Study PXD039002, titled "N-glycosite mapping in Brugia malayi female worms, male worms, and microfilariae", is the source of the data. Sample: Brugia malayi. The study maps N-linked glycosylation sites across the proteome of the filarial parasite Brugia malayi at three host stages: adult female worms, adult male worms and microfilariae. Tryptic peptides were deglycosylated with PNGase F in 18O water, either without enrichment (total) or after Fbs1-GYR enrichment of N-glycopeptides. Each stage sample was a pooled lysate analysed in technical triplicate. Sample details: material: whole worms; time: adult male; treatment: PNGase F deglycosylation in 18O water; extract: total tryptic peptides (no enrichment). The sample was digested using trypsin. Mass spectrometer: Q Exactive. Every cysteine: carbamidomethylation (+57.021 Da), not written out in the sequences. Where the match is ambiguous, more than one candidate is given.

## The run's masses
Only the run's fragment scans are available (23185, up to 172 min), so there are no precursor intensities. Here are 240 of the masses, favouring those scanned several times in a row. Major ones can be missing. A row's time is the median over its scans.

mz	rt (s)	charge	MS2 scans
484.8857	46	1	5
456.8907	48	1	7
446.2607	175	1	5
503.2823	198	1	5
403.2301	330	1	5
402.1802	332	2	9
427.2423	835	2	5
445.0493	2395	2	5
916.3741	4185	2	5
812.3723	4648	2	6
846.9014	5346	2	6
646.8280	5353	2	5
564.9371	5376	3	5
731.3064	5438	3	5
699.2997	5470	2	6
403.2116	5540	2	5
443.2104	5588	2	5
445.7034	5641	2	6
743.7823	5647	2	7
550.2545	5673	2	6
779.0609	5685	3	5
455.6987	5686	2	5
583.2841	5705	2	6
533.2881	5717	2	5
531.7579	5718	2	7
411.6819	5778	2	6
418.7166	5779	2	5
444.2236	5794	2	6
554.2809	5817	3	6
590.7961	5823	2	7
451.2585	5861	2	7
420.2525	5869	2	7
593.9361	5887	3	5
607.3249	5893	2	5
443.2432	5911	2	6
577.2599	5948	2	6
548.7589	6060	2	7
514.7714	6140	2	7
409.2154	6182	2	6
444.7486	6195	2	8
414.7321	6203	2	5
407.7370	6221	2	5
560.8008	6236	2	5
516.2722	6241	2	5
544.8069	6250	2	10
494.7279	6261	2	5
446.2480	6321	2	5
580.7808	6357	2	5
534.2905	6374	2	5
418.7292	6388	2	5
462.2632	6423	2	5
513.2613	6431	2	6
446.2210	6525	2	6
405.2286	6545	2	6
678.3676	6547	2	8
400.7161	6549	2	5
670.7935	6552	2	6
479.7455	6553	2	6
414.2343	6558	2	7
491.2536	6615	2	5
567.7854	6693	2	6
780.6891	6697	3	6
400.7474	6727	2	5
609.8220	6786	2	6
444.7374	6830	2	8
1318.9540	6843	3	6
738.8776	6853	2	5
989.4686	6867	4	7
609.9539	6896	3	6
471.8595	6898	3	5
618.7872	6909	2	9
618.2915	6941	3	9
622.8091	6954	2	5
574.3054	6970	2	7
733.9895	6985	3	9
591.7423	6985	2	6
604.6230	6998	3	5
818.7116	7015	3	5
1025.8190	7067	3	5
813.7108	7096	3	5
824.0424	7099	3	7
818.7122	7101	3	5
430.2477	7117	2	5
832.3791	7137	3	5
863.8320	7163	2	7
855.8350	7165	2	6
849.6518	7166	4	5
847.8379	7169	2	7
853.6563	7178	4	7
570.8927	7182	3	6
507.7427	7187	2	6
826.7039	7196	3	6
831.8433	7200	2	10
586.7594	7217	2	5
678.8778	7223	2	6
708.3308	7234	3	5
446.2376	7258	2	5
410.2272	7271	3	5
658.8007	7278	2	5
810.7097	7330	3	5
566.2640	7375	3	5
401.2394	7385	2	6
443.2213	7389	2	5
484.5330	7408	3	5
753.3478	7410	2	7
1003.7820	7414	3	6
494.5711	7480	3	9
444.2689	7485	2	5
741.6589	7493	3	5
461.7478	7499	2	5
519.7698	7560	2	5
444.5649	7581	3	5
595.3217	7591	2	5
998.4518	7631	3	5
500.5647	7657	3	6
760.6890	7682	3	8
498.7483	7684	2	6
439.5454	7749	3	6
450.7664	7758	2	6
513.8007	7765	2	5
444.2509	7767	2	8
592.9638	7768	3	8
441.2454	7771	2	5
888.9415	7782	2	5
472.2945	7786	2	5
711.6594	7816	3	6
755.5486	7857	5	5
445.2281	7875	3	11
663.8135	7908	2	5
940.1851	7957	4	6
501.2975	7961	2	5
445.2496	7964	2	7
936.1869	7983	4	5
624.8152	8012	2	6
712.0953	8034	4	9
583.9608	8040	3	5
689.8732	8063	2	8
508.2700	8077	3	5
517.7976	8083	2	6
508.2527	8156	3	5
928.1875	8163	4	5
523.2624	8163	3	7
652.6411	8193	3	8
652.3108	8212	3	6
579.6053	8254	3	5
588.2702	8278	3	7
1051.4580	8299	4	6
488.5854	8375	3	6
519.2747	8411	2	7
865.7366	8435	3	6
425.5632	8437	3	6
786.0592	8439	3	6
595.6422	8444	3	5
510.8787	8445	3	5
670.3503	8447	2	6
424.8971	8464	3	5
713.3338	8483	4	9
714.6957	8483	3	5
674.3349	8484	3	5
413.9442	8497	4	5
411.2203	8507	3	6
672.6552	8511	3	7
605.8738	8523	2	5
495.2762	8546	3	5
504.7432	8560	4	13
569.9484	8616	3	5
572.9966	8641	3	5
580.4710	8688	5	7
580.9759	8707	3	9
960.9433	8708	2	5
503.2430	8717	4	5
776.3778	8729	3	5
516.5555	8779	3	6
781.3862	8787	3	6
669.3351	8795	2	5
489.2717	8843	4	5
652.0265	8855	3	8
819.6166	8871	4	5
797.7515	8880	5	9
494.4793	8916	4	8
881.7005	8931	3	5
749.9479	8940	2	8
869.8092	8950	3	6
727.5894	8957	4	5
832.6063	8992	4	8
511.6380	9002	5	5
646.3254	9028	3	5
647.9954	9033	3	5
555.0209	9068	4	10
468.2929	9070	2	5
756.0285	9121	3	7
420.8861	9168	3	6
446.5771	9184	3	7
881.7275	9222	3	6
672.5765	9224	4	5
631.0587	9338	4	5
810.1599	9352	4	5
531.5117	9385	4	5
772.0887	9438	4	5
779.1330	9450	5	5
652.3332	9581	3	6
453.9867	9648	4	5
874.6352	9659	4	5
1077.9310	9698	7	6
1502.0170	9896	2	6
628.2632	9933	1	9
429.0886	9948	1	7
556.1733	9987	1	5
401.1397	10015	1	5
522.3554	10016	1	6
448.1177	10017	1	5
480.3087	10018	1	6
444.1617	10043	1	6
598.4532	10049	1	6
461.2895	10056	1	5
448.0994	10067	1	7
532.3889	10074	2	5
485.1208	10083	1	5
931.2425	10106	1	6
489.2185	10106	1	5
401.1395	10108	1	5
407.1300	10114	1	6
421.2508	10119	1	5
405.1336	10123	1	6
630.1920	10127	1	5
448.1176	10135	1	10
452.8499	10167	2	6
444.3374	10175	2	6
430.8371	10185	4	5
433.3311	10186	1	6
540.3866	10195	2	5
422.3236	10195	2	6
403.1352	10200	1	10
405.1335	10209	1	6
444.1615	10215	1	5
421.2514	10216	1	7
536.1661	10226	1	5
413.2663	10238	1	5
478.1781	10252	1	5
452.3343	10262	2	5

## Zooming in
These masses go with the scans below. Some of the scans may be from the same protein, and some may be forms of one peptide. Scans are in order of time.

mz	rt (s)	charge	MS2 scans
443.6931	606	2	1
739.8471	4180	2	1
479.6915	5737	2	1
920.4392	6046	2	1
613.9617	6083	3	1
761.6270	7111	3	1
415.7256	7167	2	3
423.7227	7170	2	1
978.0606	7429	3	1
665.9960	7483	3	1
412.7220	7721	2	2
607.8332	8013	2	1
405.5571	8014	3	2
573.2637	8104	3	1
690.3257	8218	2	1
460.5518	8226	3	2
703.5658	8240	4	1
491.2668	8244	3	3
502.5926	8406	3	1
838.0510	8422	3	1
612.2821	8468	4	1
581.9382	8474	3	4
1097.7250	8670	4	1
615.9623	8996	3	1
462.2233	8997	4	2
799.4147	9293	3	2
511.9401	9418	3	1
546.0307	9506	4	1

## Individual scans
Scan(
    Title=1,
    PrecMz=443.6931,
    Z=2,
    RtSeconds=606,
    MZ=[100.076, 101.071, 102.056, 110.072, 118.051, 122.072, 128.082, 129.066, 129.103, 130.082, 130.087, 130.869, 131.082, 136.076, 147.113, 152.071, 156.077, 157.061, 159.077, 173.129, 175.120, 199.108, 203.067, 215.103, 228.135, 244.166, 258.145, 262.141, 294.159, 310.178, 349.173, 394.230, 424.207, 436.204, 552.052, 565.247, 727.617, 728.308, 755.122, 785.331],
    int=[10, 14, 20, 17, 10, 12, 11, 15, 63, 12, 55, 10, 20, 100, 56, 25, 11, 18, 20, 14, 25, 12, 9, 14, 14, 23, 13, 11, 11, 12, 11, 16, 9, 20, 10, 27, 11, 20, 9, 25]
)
Ion assignments: 147.113 [y1]; 262.141 [y2]; 349.173 [y3]; 436.204 [y4]; 565.247 [y5]; 728.308 [y6]; 785.331 [y7]; 159.077 [b2]; 129.103 [y1-H2O]; 130.087 [y1-NH3]; 131.082 [a2]; 203.067 [int SD]; 102.056 [imm E]; 136.076 [imm Y]
Ranking:
1) TGYESSDK [firm]

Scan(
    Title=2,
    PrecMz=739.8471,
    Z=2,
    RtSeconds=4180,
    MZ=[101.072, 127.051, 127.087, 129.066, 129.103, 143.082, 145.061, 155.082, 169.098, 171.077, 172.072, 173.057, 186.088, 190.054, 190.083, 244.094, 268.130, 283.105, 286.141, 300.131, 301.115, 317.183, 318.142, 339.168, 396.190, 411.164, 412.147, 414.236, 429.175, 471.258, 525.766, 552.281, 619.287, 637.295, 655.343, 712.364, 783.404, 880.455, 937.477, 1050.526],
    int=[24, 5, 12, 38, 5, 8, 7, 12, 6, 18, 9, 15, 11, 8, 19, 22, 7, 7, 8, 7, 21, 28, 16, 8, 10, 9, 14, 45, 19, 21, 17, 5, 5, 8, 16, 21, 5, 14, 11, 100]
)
Ion assignments: nothing assigned
Ranking: unassigned

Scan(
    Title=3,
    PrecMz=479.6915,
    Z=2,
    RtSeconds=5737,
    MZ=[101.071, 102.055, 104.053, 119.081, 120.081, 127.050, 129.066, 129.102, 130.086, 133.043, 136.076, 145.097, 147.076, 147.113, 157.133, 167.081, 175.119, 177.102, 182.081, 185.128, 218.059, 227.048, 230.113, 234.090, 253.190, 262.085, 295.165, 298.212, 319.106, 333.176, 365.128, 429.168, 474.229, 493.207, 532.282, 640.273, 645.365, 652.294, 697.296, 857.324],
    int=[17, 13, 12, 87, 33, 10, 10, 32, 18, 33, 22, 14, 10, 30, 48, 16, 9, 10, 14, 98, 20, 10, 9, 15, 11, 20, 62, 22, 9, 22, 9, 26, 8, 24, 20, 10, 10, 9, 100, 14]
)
Ion assignments: 147.113 [y1]; 333.176 [y3]; 493.207 [y4]; 640.273 [y5]; 697.296 [y6]; 857.324 [y7]; 429.168 [y7++]; 262.085 [b2]; 319.106 [b3]; 129.102 [y1-H2O]; 130.086 [y1-NH3]; 234.090 [a2]; 365.128 [int CGF]; 102.055 [imm E]; 120.081 [imm F]; 133.043 [imm C(cam)]
Ranking:
1) TCGFCGEK [firm]

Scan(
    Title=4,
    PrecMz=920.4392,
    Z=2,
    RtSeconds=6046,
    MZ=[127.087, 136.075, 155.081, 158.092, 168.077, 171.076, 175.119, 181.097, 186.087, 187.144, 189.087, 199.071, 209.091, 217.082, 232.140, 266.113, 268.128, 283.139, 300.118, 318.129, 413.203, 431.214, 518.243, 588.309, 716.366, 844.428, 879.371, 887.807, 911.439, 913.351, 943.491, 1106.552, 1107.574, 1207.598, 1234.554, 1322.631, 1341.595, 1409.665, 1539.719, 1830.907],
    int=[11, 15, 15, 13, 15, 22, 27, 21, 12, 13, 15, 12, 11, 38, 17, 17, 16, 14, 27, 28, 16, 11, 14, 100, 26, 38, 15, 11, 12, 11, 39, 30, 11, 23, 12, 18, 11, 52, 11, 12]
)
Ion assignments: 175.119 [y1]; 588.309 [y5]; 716.366 [y6]; 844.428 [y7]; 943.491 [y8]; 1106.552 [y9]; 1207.598 [y10]; 1322.631 [y11]; 1409.665 [y12]; 217.082 [b2]; 318.129 [b3]; 431.214 [b4]; 518.243 [b5]; 158.092 [y1-NH3]; 199.071 [b2-H2O]; 300.118 [b3-H2O]; 413.203 [b4-H2O]; 879.371 [b8-H2O]; 1234.554 [b11-H2O]; 189.087 [a2]; 911.439 [p-H2O++]; 136.075 [imm Y]
Ranking:
1) TDTISDTYVQQPTSQR [firm]

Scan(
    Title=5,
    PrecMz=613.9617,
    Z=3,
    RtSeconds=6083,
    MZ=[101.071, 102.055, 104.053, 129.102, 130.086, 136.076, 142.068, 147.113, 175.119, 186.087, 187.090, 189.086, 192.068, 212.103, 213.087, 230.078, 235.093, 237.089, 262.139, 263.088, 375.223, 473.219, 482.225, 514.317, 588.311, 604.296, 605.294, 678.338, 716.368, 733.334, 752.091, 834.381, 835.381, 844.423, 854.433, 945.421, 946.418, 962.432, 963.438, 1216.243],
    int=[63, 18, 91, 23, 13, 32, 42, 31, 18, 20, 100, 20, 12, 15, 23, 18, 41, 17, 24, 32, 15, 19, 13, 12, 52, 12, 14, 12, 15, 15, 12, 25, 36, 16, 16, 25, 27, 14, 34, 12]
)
Same neutral mass as scan 4, in a different charge state. Recurring here: scan 4's y1, y5, y6 and y7.
Ion assignments: 175.119 [y1]; 588.311 [y5]; 716.368 [y6]; 844.423 [y7]; 604.296 [y10++]; 189.086 [a2]; 101.071 [imm Q]; 136.076 [imm Y]
Ranking:
1) TDTISDTYVQQPTSQR [good]

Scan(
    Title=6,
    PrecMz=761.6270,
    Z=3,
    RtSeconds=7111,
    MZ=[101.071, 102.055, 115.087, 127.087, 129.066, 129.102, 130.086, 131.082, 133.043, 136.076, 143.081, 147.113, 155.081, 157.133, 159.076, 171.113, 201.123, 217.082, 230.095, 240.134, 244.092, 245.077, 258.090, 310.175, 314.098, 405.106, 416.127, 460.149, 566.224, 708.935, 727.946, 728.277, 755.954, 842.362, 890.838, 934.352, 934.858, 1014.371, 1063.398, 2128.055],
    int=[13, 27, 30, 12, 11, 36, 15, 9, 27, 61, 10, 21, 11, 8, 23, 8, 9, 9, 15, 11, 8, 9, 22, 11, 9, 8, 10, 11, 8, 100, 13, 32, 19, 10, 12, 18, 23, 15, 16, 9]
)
Ion assignments: 147.113 [y1]; 310.175 [y2]; 842.362 [y6]; 566.224 [y8++]; 890.838 [y13++]; 934.352 [y14++]; 1014.371 [y15++]; 708.935 [y16+++]; 727.946 [y17+++]; 159.076 [b2]; 129.102 [y1-H2O]; 130.086 [y1-NH3]; 131.082 [a2]; 755.954 [p-NH3+++]; 405.106 [int EDC]; 460.149 [int PCSD]; 101.071 [imm Q]; 102.055 [imm E]; 133.043 [imm C(cam)]; 136.076 [imm Y]; 728.277 [y17+++ isotope]; 934.858 [y14++ isotope]
Ranking:
1) TGPCSDENQYCEKEDCYK [good]

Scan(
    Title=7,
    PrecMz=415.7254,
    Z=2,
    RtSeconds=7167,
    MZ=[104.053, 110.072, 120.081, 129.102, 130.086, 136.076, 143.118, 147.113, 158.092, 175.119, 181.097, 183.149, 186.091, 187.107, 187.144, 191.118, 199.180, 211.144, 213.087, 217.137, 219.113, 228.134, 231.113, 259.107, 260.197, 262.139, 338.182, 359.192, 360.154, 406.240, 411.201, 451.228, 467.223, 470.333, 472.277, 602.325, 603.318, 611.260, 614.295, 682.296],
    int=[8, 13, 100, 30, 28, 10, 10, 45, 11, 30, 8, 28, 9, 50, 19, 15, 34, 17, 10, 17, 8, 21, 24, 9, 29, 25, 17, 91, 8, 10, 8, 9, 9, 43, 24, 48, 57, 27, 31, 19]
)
Ion assignments: 147.113 [y1]; 262.139 [y2]; 359.192 [y3]; 472.277 [y4]; 603.318 [y5]; 228.134 [b3]; 129.102 [y1-H2O]; 130.086 [y1-NH3]; 104.053 [imm M]
Ranking:
1) GGIMIPDK [firm]

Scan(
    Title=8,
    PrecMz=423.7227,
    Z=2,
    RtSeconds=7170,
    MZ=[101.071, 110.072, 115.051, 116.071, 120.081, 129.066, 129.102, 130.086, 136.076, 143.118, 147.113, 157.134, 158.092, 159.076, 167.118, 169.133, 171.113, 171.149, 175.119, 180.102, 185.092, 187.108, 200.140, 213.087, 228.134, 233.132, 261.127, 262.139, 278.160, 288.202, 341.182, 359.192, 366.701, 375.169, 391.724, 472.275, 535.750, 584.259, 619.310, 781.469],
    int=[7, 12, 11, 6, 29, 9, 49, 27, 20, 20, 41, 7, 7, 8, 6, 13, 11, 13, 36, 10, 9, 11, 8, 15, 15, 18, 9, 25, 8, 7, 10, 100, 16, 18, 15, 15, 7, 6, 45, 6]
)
Relative to scan 7, the neutral mass is about 15.99 Da heavier. Shared peaks include scan 7's b3, y1, y2, y3 and y4. Shifted by that mass: scan 7's y5 to 619.310.
Ion assignments: 147.113 [y1]; 262.139 [y2]; 359.192 [y3]; 472.275 [y4]; 619.310 [y5]; 366.701 [y6++]; 115.051 [b2]; 228.134 [b3]; 375.169 [b4]; 129.102 [y1-H2O]; 130.086 [y1-NH3]; 341.182 [y3-H2O]; 200.140 [a3]; 391.724 [p-CH4SO++]; 143.118 [int GI-CO]; 171.113 [int GI]; 185.092 [int PD-CO]; 213.087 [int PD]; 233.132 [int IM[+15.9949]-CO]; 261.127 [int IM[+15.9949]]
Ranking:
1) GGIM[+15.9949]IPDK [firm]

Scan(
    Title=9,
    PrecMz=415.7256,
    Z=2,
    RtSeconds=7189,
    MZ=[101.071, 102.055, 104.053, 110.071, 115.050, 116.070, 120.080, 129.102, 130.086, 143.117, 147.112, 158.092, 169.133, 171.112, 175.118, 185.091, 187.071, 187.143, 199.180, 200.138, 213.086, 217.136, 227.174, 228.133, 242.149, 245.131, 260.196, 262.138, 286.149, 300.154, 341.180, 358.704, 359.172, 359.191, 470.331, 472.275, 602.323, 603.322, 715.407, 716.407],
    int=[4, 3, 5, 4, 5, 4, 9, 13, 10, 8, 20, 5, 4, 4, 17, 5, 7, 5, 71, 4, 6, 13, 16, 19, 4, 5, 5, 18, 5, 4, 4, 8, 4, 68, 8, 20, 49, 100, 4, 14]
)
Same precursor as scan 7 and at about the same time. Recurring here: scan 7's b3, y1, y2, y3 and y4.
Ion assignments: 147.112 [y1]; 262.138 [y2]; 359.191 [y3]; 472.275 [y4]; 358.704 [y6++]; 115.050 [b2]; 228.133 [b3]; 359.172 [b4]; 129.102 [y1-H2O]; 130.086 [y1-NH3]; 341.180 [y3-H2O]; 200.138 [a3]; 143.117 [int GI-CO]; 171.112 [int GI]; 185.091 [int PD-CO]; 213.086 [int PD]; 217.136 [int IM-CO]; 245.131 [int IM]; 104.053 [imm M]
Ranking:
1) GGIMIPDK [firm]

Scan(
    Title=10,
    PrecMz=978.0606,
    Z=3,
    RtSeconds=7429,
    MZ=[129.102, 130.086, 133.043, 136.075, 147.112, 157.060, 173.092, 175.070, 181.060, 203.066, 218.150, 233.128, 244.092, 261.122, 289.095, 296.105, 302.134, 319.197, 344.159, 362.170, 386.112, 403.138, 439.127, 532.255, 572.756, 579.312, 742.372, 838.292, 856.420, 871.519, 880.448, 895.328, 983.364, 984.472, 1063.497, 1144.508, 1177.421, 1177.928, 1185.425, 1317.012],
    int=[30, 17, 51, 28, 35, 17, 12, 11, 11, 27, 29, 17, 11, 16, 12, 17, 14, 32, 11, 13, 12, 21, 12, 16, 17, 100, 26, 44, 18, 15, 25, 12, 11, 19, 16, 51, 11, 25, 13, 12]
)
Ion assignments: 147.112 [y1]; 218.150 [y2]; 319.197 [y3]; 579.312 [y5]; 742.372 [y6]; 856.420 [y7]; 984.472 [y8]; 1144.508 [y9]; 572.756 [y9++]; 203.066 [b2]; 302.134 [b3]; 983.364 [b8]; 1185.425 [b10]; 838.292 [b14++]; 1177.421 [b19++]; 129.102 [y1-H2O]; 130.086 [y1-NH3]; 175.070 [a2]; 173.092 [int TA]; 233.128 [int YP-CO]; 244.092 [int NE]; 261.122 [int YP]; 289.095 [int CQ]; 344.159 [int PYT-H2O]; 362.170 [int PYT]; 403.138 [int CQN]; 439.127 [int CYD]; 133.043 [imm C(cam)]; 136.075 [imm Y]; 1177.928 [b19++ isotope]
Ranking:
1) SDVCYDKDSDCSNEICQNYPYTAK [firm]

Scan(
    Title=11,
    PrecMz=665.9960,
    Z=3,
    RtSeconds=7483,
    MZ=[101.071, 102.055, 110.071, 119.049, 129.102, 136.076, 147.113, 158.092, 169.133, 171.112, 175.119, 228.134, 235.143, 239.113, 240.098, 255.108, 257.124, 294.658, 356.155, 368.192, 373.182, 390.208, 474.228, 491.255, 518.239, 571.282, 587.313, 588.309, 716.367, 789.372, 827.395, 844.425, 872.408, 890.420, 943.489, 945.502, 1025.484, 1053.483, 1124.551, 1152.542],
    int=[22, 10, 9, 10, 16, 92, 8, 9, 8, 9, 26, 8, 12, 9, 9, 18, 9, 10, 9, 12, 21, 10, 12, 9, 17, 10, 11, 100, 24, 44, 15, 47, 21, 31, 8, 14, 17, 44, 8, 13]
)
Relative to scan 4, the neutral mass is about 156.10 Da heavier. Shared peaks include scan 4's y1, y5, y6, y7 and y8. Shifted by that mass: scan 4's b2 to 373.182 (b3 here), b3 to 474.228 (b4 here), b4 to 587.313 (b5 here).
Ion assignments: 175.119 [y1]; 390.208 [y3]; 491.255 [y4]; 588.309 [y5]; 294.658 [y5++]; 716.367 [y6]; 844.425 [y7]; 943.489 [y8]; 373.182 [b3]; 474.228 [b4]; 587.313 [b5]; 789.372 [b7]; 890.420 [b8]; 1053.483 [b9]; 1152.542 [b10]; 158.092 [y1-NH3]; 571.282 [y5-NH3]; 827.395 [y7-NH3]; 356.155 [b3-NH3]; 872.408 [b8-H2O]; 518.239 [b9-H2O++]; 1025.484 [a9]; 1124.551 [a10]; 228.134 [int VQ]; 257.124 [int QQ]; 101.071 [imm Q]; 136.076 [imm Y]
Ranking:
1) RTDTISDTYVQQPTSQR [firm]

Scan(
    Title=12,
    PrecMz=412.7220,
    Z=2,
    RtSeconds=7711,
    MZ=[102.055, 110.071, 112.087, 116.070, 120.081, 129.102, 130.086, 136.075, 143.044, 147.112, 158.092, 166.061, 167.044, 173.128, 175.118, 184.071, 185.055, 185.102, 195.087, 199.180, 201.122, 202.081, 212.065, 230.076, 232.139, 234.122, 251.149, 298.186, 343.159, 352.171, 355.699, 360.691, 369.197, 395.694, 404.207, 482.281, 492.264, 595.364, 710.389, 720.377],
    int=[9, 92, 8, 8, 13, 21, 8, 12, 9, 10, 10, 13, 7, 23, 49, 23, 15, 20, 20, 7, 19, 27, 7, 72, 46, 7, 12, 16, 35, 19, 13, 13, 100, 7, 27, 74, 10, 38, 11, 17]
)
Ion assignments: 175.118 [y1]; 232.139 [y2]; 369.197 [y3]; 482.281 [y4]; 595.364 [y5]; 298.186 [y5++]; 710.389 [y6]; 355.699 [y6++]; 230.076 [b2]; 343.159 [b3]; 158.092 [y1-NH3]; 352.171 [y3-NH3]; 212.065 [b2-H2O]; 202.081 [a2]; 404.207 [p-NH3++]; 195.087 [int HG]; 251.149 [int IH]; 110.071 [imm H]; 112.087 [imm R-NH3]
Ranking:
1) NDLIHGR [firm]

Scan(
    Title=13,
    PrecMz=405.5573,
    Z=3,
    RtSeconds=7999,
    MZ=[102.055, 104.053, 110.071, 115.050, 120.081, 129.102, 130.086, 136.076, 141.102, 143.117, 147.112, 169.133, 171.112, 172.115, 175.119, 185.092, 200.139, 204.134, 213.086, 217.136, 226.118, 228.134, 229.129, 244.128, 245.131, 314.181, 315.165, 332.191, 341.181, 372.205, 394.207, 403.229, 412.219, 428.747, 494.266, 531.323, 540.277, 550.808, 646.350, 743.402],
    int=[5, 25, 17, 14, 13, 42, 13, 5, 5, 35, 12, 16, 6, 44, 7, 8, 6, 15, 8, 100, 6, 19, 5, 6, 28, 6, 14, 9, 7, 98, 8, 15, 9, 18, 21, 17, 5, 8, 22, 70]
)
Compared with scan 9, this peptide measures about 384.21 Da heavier. Shared peaks include that scan's b2, b3 and y1. Moved by the same mass, divided by the ion's charge: scan 9's y2 to 646.350 (y6 here), y3 to 743.402 (y7 here), y6++ to 550.808 (y10++ here).
Ion assignments: 147.112 [y1]; 204.134 [y2]; 332.191 [y3]; 403.229 [y4]; 531.323 [y5]; 646.350 [y6]; 743.402 [y7]; 372.205 [y7++]; 428.747 [y8++]; 494.266 [y9++]; 550.808 [y10++]; 115.050 [b2]; 228.134 [b3]; 129.102 [y1-H2O]; 130.086 [y1-NH3]; 314.181 [y3-H2O]; 315.165 [y3-NH3]; 200.139 [a3]; 143.117 [int GI-CO]; 171.112 [int GI]; 185.092 [int PD-CO]; 213.086 [int PD]; 217.136 [int IM-CO]; 244.128 [int DK]; 245.131 [int IM]; 341.181 [int PDK]; 412.219 [int PDKA]; 540.277 [int PDKAQ]; 104.053 [imm M]
Ranking:
1) GGIMIPDKAQGK [firm]

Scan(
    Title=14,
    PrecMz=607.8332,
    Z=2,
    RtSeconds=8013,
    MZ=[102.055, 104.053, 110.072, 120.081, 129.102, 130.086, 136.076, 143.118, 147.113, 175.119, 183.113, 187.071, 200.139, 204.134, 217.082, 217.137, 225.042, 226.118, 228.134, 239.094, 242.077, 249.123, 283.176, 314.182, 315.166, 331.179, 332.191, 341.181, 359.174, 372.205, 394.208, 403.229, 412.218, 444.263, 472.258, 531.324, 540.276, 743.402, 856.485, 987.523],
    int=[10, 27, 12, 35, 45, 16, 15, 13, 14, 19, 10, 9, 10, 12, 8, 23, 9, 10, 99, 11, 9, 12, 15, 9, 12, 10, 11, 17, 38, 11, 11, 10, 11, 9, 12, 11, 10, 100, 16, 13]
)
Same neutral mass as scan 13, in a different charge state and at about the same time. Shared peaks include scan 13's b3, y1, y2, y3, y4, y5, y7 and y7++.
Ion assignments: 147.113 [y1]; 204.134 [y2]; 332.191 [y3]; 403.229 [y4]; 531.324 [y5]; 743.402 [y7]; 372.205 [y7++]; 856.485 [y8]; 987.523 [y9]; 228.134 [b3]; 359.174 [b4]; 472.258 [b5]; 129.102 [y1-H2O]; 130.086 [y1-NH3]; 314.182 [y3-H2O]; 315.166 [y3-NH3]; 200.139 [a3]; 331.179 [a4]; 444.263 [a5]; 341.181 [int PDK]; 412.218 [int PDKA]; 540.276 [int PDKAQ]; 104.053 [imm M]
Ranking:
1) GGIMIPDKAQGK [firm]

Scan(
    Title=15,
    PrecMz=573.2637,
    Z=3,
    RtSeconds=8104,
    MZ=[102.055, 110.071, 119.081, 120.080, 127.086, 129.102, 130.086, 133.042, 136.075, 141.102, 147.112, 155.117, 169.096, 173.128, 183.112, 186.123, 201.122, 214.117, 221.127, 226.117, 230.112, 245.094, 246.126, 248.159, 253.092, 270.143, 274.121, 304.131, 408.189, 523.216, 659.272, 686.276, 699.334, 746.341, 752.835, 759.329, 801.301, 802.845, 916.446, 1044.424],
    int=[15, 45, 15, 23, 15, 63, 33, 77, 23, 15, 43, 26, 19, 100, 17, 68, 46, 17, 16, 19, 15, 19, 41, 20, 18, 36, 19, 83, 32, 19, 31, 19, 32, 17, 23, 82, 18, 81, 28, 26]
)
Ion assignments: 147.112 [y1]; 248.159 [y2]; 408.189 [y3]; 523.216 [y4]; 686.276 [y5]; 801.301 [y6]; 1044.424 [y8]; 659.272 [y10++]; 759.329 [y12++]; 802.845 [y13++]; 201.122 [b2]; 129.102 [y1-H2O]; 130.086 [y1-NH3]; 183.112 [b2-H2O]; 270.143 [b3-H2O]; 173.128 [a2]; 246.126 [int LC-CO]; 274.121 [int LC]; 133.042 [imm C(cam)]; 136.075 [imm Y]
Ranking:
1) LSSLCIDKDYDCTK [firm]

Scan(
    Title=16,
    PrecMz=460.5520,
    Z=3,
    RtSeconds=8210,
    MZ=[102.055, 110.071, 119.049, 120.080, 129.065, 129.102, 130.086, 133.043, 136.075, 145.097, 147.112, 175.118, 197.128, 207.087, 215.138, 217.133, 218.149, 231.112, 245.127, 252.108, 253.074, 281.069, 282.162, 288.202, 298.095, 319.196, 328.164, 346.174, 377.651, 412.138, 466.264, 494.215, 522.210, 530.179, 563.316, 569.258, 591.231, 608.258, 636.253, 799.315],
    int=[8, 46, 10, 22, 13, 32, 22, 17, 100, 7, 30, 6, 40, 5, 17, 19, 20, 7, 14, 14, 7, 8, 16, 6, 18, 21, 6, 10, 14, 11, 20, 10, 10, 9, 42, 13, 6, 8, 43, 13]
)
Ion assignments: 147.112 [y1]; 218.149 [y2]; 319.196 [y3]; 466.264 [y4]; 563.316 [y5]; 282.162 [y5++]; 569.258 [y9++]; 129.102 [y1-H2O]; 130.086 [y1-NH3]; 522.210 [b4-H2O]; 636.253 [b5-H2O]; 799.315 [b6-H2O]; 608.258 [b10-H2O++]; 102.055 [a1]; 215.138 [a2]; 217.133 [int PF-CO]; 245.127 [int PF]; 252.108 [int HN]; 298.095 [int CH]; 328.164 [int PFT-H2O]; 346.174 [int PFT]; 412.138 [int CHN]; 110.071 [imm H]; 120.080 [imm F]; 133.043 [imm C(cam)]; 136.075 [imm Y]
Ranking:
1) EICHNYPFTAK [firm]

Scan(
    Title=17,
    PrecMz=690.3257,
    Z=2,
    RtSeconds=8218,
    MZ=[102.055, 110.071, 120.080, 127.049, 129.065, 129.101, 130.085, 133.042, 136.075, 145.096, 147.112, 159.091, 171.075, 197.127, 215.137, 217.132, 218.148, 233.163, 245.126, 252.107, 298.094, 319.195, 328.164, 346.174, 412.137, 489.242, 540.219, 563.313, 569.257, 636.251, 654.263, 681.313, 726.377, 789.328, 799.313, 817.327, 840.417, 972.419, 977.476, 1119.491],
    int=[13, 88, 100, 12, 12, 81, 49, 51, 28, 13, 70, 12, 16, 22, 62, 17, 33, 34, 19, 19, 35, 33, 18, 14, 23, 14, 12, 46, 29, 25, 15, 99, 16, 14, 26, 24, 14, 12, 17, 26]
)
The same neutral mass as scan 16, at another charge and at about the same time. Shared peaks include scan 16's y1, y2, y3, y5 and y9++.
Ion assignments: 147.112 [y1]; 218.148 [y2]; 319.195 [y3]; 563.313 [y5]; 726.377 [y6]; 840.417 [y7]; 977.476 [y8]; 489.242 [y8++]; 569.257 [y9++]; 540.219 [b4]; 654.263 [b5]; 817.327 [b6]; 129.101 [y1-H2O]; 130.085 [y1-NH3]; 1119.491 [y9-H2O]; 636.251 [b5-H2O]; 799.313 [b6-H2O]; 102.055 [a1]; 215.137 [a2]; 789.328 [a6]; 681.313 [p-H2O++]; 217.132 [int PF-CO]; 245.126 [int PF]; 252.107 [int HN]; 298.094 [int CH]; 328.164 [int PFT-H2O]; 346.174 [int PFT]; 412.137 [int CHN]; 110.071 [imm H]; 120.080 [imm F]; 133.042 [imm C(cam)]; 136.075 [imm Y]
Ranking:
1) EICHNYPFTAK [firm]

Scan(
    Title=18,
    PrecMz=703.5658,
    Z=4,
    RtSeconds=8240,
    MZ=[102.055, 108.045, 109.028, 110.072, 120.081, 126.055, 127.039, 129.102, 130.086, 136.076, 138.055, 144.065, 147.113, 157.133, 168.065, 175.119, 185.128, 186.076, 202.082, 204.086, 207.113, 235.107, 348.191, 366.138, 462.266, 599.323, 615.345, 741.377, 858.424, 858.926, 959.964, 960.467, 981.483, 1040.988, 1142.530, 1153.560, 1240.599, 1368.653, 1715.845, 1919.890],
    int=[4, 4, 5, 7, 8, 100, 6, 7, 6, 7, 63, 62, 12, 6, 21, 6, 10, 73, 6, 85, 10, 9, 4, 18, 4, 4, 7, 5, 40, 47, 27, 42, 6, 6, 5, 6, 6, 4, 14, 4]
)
Ion assignments: 175.119 [y1]; 462.266 [y4]; 599.323 [y5]; 981.483 [y9]; 1153.560 [y11]; 1240.599 [y12]; 1368.653 [y13]; 741.377 [y14++]; 235.107 [b2]; 348.191 [b3]; 207.113 [a2]; 138.055 [ox HexNAc fragment]; 144.065 [ox HexNAc fragment]; 168.065 [ox HexNAc-2H2O]; 186.076 [ox HexNAc-H2O]; 204.086 [ox HexNAc]; 366.138 [ox HexHexNAc]; 858.424 [Y0++]; 959.964 [Y1++]; 1715.845 [Y0]; 110.072 [imm H]; 120.081 [imm F]; 858.926 [Y0++ isotope]; 960.467 [Y1++ isotope]
Ranking:
1) SFIQSTATSGHHSISR + O-linked sugar of composition HexNAc3Hex3 (+1095.397 Da) (site open) [good]

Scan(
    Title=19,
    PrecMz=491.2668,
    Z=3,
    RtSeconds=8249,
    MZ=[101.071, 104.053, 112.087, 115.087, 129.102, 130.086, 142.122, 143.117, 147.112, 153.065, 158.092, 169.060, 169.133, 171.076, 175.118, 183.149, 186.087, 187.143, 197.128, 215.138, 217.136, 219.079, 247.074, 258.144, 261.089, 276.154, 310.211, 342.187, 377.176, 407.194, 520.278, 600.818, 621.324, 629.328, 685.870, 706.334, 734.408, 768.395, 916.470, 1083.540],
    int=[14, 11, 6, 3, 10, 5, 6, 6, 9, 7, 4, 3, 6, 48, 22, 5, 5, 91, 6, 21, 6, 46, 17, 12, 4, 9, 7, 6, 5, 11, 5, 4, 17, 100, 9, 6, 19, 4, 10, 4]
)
Ion assignments: 175.118 [y1]; 377.176 [y3]; 706.334 [y6]; 916.470 [y8]; 600.818 [y10++]; 629.328 [y11++]; 685.870 [y12++]; 215.138 [b2]; 158.092 [y1-NH3]; 197.128 [b2-H2O]; 187.143 [a2]; 186.087 [int GQ]; 342.187 [int GQR]; 101.071 [imm Q]; 112.087 [imm R-NH3]
Ranking:
1) TLGQRPISEISDR [firm]
Looks chimeric with: DMLTLMEK, 2+, precursor 490.74. Ions: 147.112 [y1]; 247.074 [b2]; 276.154 [y2]; 407.194 [y3]; 520.278 [y4]; 621.324 [y5]; 734.408 [y6]

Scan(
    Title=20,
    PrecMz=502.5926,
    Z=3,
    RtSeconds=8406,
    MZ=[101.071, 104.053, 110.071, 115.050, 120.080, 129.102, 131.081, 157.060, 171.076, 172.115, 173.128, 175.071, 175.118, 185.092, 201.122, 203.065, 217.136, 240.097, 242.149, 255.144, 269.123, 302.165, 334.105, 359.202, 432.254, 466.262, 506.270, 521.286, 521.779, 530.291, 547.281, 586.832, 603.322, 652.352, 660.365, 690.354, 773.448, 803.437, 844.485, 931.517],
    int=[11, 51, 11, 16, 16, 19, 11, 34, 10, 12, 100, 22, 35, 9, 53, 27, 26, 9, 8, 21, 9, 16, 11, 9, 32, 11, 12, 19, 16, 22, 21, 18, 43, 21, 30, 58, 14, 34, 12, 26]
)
Ion assignments: 175.118 [y1]; 432.254 [y3]; 547.281 [y4]; 660.365 [y5]; 773.448 [y6]; 844.485 [y7]; 931.517 [y8]; 466.262 [y8++]; 530.291 [y9++]; 586.832 [y10++]; 652.352 [y11++]; 203.065 [b2]; 334.105 [b3]; 521.286 [y9-H2O++]; 521.779 [y9-NH3++]; 175.071 [a2]; 242.149 [int IQ]; 101.071 [imm Q]; 104.053 [imm M]
Ranking:
1) SDMIQSAIIDKER [firm]

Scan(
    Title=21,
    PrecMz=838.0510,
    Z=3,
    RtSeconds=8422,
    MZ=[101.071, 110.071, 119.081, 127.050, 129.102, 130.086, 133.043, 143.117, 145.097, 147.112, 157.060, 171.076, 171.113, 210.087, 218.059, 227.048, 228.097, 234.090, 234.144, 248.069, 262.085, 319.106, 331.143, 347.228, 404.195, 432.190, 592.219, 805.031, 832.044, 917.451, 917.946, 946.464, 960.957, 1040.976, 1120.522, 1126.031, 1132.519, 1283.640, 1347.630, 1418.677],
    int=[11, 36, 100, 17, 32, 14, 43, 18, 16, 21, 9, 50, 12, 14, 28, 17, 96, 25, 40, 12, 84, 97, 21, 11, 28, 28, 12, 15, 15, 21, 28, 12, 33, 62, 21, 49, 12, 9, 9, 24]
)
Ion assignments: 147.112 [y1]; 234.144 [y2]; 347.228 [y3]; 946.464 [y8]; 262.085 [b2]; 319.106 [b3]; 432.190 [b4]; 592.219 [b5]; 129.102 [y1-H2O]; 130.086 [y1-NH3]; 234.090 [a2]; 404.195 [a4]; 331.143 [int CGL]; 110.071 [imm H]; 133.043 [imm C(cam)]
Ranking:
1) TCGLCSGTSGIANLGN[+0.9840]HTTMEISK via the M+2 peak [tentative]
2) TCGLCSGTSGIAN[+0.9840]LGNHTTMEISK via the M+2 peak [tentative]

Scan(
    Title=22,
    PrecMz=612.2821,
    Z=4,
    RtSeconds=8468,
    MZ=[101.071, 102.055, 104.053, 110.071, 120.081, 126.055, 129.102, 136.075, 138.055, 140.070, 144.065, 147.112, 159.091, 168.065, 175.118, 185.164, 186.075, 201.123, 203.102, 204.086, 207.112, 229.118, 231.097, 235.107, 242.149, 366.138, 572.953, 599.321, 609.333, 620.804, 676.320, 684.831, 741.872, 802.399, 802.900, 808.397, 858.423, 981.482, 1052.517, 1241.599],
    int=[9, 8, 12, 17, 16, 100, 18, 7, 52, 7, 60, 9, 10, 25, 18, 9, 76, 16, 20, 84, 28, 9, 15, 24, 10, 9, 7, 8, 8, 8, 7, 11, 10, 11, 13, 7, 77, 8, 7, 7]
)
Ion assignments: 175.118 [y1]; 599.321 [y5]; 981.482 [y9]; 1052.517 [y10]; 620.804 [y12++]; 684.831 [y13++]; 235.107 [b2]; 676.320 [y13-NH3++]; 207.112 [a2]; 138.055 [ox HexNAc fragment]; 144.065 [ox HexNAc fragment]; 168.065 [ox HexNAc-2H2O]; 186.075 [ox HexNAc-H2O]; 204.086 [ox HexNAc]; 366.138 [ox HexHexNAc]; 858.423 [Y0++]; 201.123 [int SI]; 242.149 [int IQ]; 101.071 [imm Q]; 110.071 [imm H]; 120.081 [imm F]
Ranking:
1) SFIQSTATSGHHSISR plus O-linked sugar of composition HexNAc2Hex2 (+730.264 Da), site not determined [good]

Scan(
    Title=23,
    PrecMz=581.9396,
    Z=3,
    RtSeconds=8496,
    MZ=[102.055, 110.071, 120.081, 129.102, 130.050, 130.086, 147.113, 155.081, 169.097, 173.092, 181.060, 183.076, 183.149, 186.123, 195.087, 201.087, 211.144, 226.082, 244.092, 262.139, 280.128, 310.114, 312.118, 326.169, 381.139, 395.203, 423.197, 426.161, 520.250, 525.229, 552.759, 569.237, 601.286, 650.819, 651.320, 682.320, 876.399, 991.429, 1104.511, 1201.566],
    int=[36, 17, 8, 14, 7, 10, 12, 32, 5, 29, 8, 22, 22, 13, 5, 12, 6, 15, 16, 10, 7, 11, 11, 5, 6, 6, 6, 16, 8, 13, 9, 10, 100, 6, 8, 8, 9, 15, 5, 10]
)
Ion assignments: 147.113 [y1]; 262.139 [y2]; 569.237 [y4]; 682.320 [y5]; 876.399 [y7]; 991.429 [y8]; 1104.511 [y9]; 552.759 [y9++]; 1201.566 [y10]; 601.286 [y10++]; 650.819 [y11++]; 201.087 [b2]; 129.102 [y1-H2O]; 130.086 [y1-NH3]; 183.076 [b2-H2O]; 312.118 [b3-H2O]; 426.161 [b4-H2O]; 525.229 [b5-H2O]; 102.055 [a1]; 173.092 [a2]; 183.149 [int PL-CO]; 195.087 [int GH]; 211.144 [int PL]; 226.082 [int EN-H2O]; 244.092 [int EN]; 310.114 [int N[+0.9840]GH]; 326.169 [int PLN[+0.9840]]; 423.197 [int LN[+0.9840]GH]; 520.250 [int PLN[+0.9840]GH]; 110.071 [imm H]; 120.081 [imm F]; 651.320 [y11++ isotope]
Ranking:
1) EAENVPLN[+0.9840]GHLCFDK [firm]

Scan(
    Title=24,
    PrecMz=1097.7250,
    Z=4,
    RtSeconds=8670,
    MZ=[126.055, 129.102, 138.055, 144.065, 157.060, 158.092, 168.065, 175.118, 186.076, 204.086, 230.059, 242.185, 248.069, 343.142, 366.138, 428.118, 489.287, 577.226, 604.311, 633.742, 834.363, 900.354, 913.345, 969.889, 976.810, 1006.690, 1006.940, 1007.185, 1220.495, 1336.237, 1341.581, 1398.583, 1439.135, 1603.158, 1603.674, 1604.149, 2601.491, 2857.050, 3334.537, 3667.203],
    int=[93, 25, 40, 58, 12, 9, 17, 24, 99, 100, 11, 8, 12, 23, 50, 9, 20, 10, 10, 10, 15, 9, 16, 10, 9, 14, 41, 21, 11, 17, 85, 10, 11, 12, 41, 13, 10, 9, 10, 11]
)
Ion assignments: nothing assigned
Ranking: no reliable match

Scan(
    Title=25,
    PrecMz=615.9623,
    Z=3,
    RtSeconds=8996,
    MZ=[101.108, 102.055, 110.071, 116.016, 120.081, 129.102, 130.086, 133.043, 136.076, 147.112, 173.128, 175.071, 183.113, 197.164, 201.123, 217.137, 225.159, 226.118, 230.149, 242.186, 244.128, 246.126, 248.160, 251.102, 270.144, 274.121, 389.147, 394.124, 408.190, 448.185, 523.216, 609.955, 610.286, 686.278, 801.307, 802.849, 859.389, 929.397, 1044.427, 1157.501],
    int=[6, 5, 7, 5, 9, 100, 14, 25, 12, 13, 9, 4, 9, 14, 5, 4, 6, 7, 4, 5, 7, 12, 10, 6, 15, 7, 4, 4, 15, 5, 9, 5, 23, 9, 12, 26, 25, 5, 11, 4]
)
Against scan 15, this peptide measures about 128.10 Da heavier. Recurring here: scan 15's y1, y2, y3, y4, y5, y6, y8 and y13++.
Ion assignments: 147.112 [y1]; 248.160 [y2]; 408.190 [y3]; 523.216 [y4]; 686.278 [y5]; 801.307 [y6]; 929.397 [y7]; 1044.427 [y8]; 1157.501 [y9]; 802.849 [y13++]; 859.389 [y14++]; 242.186 [b2]; 129.102 [y1-H2O]; 130.086 [y1-NH3]; 230.149 [y2-H2O]; 225.159 [b2-NH3]; 101.108 [a1]; 609.955 [p-H2O+++]; 610.286 [p-NH3+++]; 173.128 [int LS-CO]; 175.071 [int SS]; 183.113 [int LS-H2O]; 201.123 [int LS]; 244.128 [int DK]; 246.126 [int LC-CO]; 274.121 [int LC]; 389.147 [int CID]; 394.124 [int DYD]; 448.185 [int SSLC]; 133.043 [imm C(cam)]; 136.076 [imm Y]
Ranking:
1) KLSSLCIDKDYDCTK [firm]

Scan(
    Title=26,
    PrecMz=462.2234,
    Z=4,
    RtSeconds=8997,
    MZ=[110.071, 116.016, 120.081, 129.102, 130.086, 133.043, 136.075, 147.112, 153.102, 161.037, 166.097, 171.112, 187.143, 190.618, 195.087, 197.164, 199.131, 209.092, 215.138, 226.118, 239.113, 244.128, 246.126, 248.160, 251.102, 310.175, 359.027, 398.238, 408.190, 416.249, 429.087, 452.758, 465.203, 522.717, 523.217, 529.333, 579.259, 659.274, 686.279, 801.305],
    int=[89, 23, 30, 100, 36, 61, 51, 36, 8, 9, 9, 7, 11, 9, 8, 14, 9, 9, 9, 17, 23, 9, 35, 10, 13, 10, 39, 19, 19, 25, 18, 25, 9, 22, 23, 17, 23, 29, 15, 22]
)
The same neutral mass as scan 25, in a different charge state and at about the same time. The peaks in common include that scan's y1, y2, y3, y4, y5 and y6.
Ion assignments: 147.112 [y1]; 248.160 [y2]; 408.190 [y3]; 523.217 [y4]; 686.279 [y5]; 801.305 [y6]; 465.203 [y7++]; 522.717 [y8++]; 579.259 [y9++]; 659.274 [y10++]; 416.249 [b4]; 529.333 [b5]; 129.102 [y1-H2O]; 130.086 [y1-NH3]; 398.238 [b4-H2O]; 133.043 [imm C(cam)]; 136.075 [imm Y]
Ranking:
1) KLSSLCIDKDYDCTK [firm]

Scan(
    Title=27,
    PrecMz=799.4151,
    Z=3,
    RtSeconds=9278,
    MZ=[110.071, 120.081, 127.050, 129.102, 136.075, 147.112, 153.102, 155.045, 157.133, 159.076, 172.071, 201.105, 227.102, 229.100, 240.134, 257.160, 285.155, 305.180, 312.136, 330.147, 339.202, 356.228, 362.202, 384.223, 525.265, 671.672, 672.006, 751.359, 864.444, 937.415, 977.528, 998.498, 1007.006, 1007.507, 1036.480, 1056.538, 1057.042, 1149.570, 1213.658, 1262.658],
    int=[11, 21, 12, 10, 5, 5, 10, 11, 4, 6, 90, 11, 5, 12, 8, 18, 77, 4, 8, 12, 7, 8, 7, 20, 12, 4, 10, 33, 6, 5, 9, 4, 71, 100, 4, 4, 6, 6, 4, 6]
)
Ion assignments: 147.112 [y1]; 305.180 [y3]; 362.202 [y4]; 525.265 [y5]; 751.359 [y7]; 864.444 [y8]; 977.528 [y9]; 1213.658 [y11]; 1007.006 [y19++]; 1056.538 [y20++]; 172.071 [b2]; 285.155 [b3]; 384.223 [b4]; 129.102 [y1-H2O]; 998.498 [y19-NH3++]; 155.045 [b2-NH3]; 257.160 [a3]; 356.228 [a4]; 159.076 [int GT]; 201.105 [int PM-CO]; 227.102 [int PE]; 229.100 [int PM]; 312.136 [int PMT-H2O]; 330.147 [int PMT]; 110.071 [imm H]; 136.075 [imm Y]; 1007.507 [y19++ isotope]; 1057.042 [y20++ isotope]
Ranking:
1) GNLVPMTVQAGDHVLLPEYGGTK [firm]

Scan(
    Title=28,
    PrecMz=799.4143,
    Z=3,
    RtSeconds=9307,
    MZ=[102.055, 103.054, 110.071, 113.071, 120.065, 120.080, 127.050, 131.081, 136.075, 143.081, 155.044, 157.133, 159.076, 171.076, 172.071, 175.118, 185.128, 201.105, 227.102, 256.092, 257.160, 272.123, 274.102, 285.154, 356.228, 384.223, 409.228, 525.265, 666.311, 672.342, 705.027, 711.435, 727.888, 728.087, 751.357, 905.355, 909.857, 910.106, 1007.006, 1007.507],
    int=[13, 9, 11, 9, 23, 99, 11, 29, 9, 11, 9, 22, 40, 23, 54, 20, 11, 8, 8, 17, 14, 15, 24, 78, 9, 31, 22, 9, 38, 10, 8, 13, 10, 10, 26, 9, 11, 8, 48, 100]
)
The same precursor as scan 27 and at about the same time. Recurring here: that scan's b2, b3, b4, y5, y7 and y19++.
Ion assignments: 525.265 [y5]; 751.357 [y7]; 1007.006 [y19++]; 172.071 [b2]; 285.154 [b3]; 384.223 [b4]; 155.044 [b2-NH3]; 257.160 [a3]; 356.228 [a4]; 102.055 [imm E]; 110.071 [imm H]; 136.075 [imm Y]; 1007.507 [y19++ isotope]
Ranking:
1) GNLVPMTVQAGDHVLLPEYGGTK [tentative]

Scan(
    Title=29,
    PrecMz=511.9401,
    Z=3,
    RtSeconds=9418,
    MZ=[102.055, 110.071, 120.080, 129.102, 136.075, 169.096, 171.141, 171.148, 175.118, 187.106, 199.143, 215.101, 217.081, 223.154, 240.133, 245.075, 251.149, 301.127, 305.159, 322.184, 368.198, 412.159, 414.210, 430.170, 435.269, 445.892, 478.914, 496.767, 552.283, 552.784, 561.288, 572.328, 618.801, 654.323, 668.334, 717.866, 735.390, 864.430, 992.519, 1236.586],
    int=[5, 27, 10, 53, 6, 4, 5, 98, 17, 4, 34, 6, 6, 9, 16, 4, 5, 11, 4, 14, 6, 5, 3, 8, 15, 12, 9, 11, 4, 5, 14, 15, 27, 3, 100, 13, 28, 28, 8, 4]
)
Ion assignments: 175.118 [y1]; 322.184 [y2]; 435.269 [y3]; 572.328 [y4]; 735.390 [y5]; 368.198 [y5++]; 864.430 [y6]; 992.519 [y7]; 496.767 [y7++]; 561.288 [y8++]; 1236.586 [y9]; 618.801 [y9++]; 668.334 [y10++]; 445.892 [y10+++]; 717.866 [y11++]; 478.914 [y11+++]; 199.143 [b2]; 305.159 [y2-NH3]; 552.283 [y8-H2O++]; 171.148 [a2]; 187.106 [int VD-CO]; 215.101 [int VD]; 217.081 [int DE-CO]; 223.154 [int HI-CO]; 245.075 [int DE]; 251.149 [int HI]; 301.127 [int YH]; 412.159 [int EYH-H2O]; 414.210 [int YHI]; 430.170 [int EYH]; 102.055 [imm E]; 110.071 [imm H]; 120.080 [imm F]; 136.075 [imm Y]
Ranking:
1) VVVDEKEYHIFR [firm]

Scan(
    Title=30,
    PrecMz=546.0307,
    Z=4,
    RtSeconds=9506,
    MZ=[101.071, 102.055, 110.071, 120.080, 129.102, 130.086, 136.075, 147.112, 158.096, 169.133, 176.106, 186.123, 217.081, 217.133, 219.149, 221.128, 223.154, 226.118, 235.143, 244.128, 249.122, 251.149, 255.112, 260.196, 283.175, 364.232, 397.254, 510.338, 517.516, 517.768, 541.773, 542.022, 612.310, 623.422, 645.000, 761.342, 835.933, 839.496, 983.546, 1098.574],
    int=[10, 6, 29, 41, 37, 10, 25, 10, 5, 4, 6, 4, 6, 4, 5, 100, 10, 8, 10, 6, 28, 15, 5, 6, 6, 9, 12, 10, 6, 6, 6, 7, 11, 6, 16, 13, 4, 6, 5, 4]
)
Ion assignments: 147.112 [y1]; 260.196 [y2]; 397.254 [y3]; 510.338 [y4]; 623.422 [y5]; 839.496 [y7]; 983.546 [y9]; 1098.574 [y10]; 835.933 [y15++]; 645.000 [y17+++]; 249.122 [b2]; 129.102 [y1-H2O]; 130.086 [y1-NH3]; 221.128 [a2]; 541.773 [p-NH3++++]; 217.081 [int DT]; 223.154 [int LH-CO]; 244.128 [int DK]; 251.149 [int LH]; 364.232 [int ILH]; 102.055 [imm E]; 110.071 [imm H]; 120.080 [imm F]; 136.075 [imm Y]; 542.022 [p-NH3++++ isotope]
Ranking:
1) TFVYDKDTIDGSSEILHIK [firm]

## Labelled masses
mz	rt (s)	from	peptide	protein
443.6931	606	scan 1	TGYESSDK	Bm8157, isoform d (A0A1P6CDW2)
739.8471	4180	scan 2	not assigned	-
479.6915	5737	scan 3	TCGFCGEK	Bm8157, isoform d (A0A1P6CDW2)
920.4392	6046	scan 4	TDTISDTYVQQPTSQR	Bm8157, isoform d (A0A1P6CDW2)
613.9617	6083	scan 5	TDTISDTYVQQPTSQR	Bm8157, isoform d (A0A1P6CDW2)
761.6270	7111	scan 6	TGPCSDENQYCEKEDCYK	Bm8157, isoform d (A0A1P6CDW2)
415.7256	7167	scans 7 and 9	GGIMIPDK	10 kDa heat shock protein, mitochondrial (A0A5S6PAT7)
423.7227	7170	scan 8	GGIM[+15.9949]IPDK	10 kDa heat shock protein, mitochondrial (A0A5S6PAT7)
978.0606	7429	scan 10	SDVCYDKDSDCSNEICQNYPYTAK	Bm8157, isoform d (A0A1P6CDW2)
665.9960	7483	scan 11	RTDTISDTYVQQPTSQR	Bm8157, isoform d (A0A1P6CDW2)
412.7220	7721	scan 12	NDLIHGR	Bm8157, isoform d (A0A1P6CDW2)
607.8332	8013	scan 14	GGIMIPDKAQGK	10 kDa heat shock protein, mitochondrial (A0A5S6PAT7)
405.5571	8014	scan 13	GGIMIPDKAQGK	10 kDa heat shock protein, mitochondrial (A0A5S6PAT7)
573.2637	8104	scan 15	LSSLCIDKDYDCTK	Bm8157, isoform d (A0A1P6CDW2)
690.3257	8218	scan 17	EICHNYPFTAK	Bm8157, isoform d (A0A1P6CDW2)
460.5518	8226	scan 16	EICHNYPFTAK	Bm8157, isoform d (A0A1P6CDW2)
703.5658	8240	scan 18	SFIQSTATSGHHSISR and O-linked sugar of composition HexNAc3Hex3 (+1095.397 Da), position not fixed by the fragments	Bm8157, isoform d (A0A1P6CDW2)
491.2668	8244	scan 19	TLGQRPISEISDR	Bm8157, isoform d (A0A1P6CDW2)
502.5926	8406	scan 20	SDMIQSAIIDKER	Bm8157, isoform d (A0A1P6CDW2)
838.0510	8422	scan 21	TCGLCSGTSGIANLGN[+0.9840]HTTMEISK via the M+2 peak (uncertain)	Bm8157, isoform d (A0A1P6CDW2)
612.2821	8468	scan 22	SFIQSTATSGHHSISR plus O-linked sugar of composition HexNAc2Hex2 (+730.264 Da), site not determined	Bm8157, isoform d (A0A1P6CDW2)
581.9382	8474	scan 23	EAENVPLN[+0.9840]GHLCFDK	Bm8157, isoform d (A0A1P6CDW2)
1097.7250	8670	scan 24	not assigned	-
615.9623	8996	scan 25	KLSSLCIDKDYDCTK	Bm8157, isoform d (A0A1P6CDW2)
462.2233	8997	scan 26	KLSSLCIDKDYDCTK	Bm8157, isoform d (A0A1P6CDW2)
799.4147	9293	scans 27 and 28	GNLVPMTVQAGDHVLLPEYGGTK	10 kDa heat shock protein, mitochondrial (A0A5S6PAT7)
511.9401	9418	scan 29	VVVDEKEYHIFR	10 kDa heat shock protein, mitochondrial (A0A5S6PAT7)
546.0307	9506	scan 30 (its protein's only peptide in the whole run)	TFVYDKDTIDGSSEILHIK	Uncharacterized protein (A0A4E9FIH2) (rests on one peptide)

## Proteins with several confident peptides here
- Scans 1, 3, 4, 5, 6, 10, 11, 12, 15, 16, 17, 18, 19, 20, 21, 22, 23, 25 and 26: 15 peptides of Bm8157, isoform d (Bm8157, A0A1P6CDW2). These scans cover residues 97-120, 157-195, 201-224, 236-250, 329-336, 373-396, 398-404, 428-440, 445-461 and 470-487 of its 503 residues.
- Scans 7, 8, 9, 13, 14, 27 and 29: 4 peptides of 10 kDa heat shock protein, mitochondrial (Bm13879, A0A5S6PAT7). These scans cover residues 38-49 and 67-101 of its 111 residues. Scan 28 may belong here too.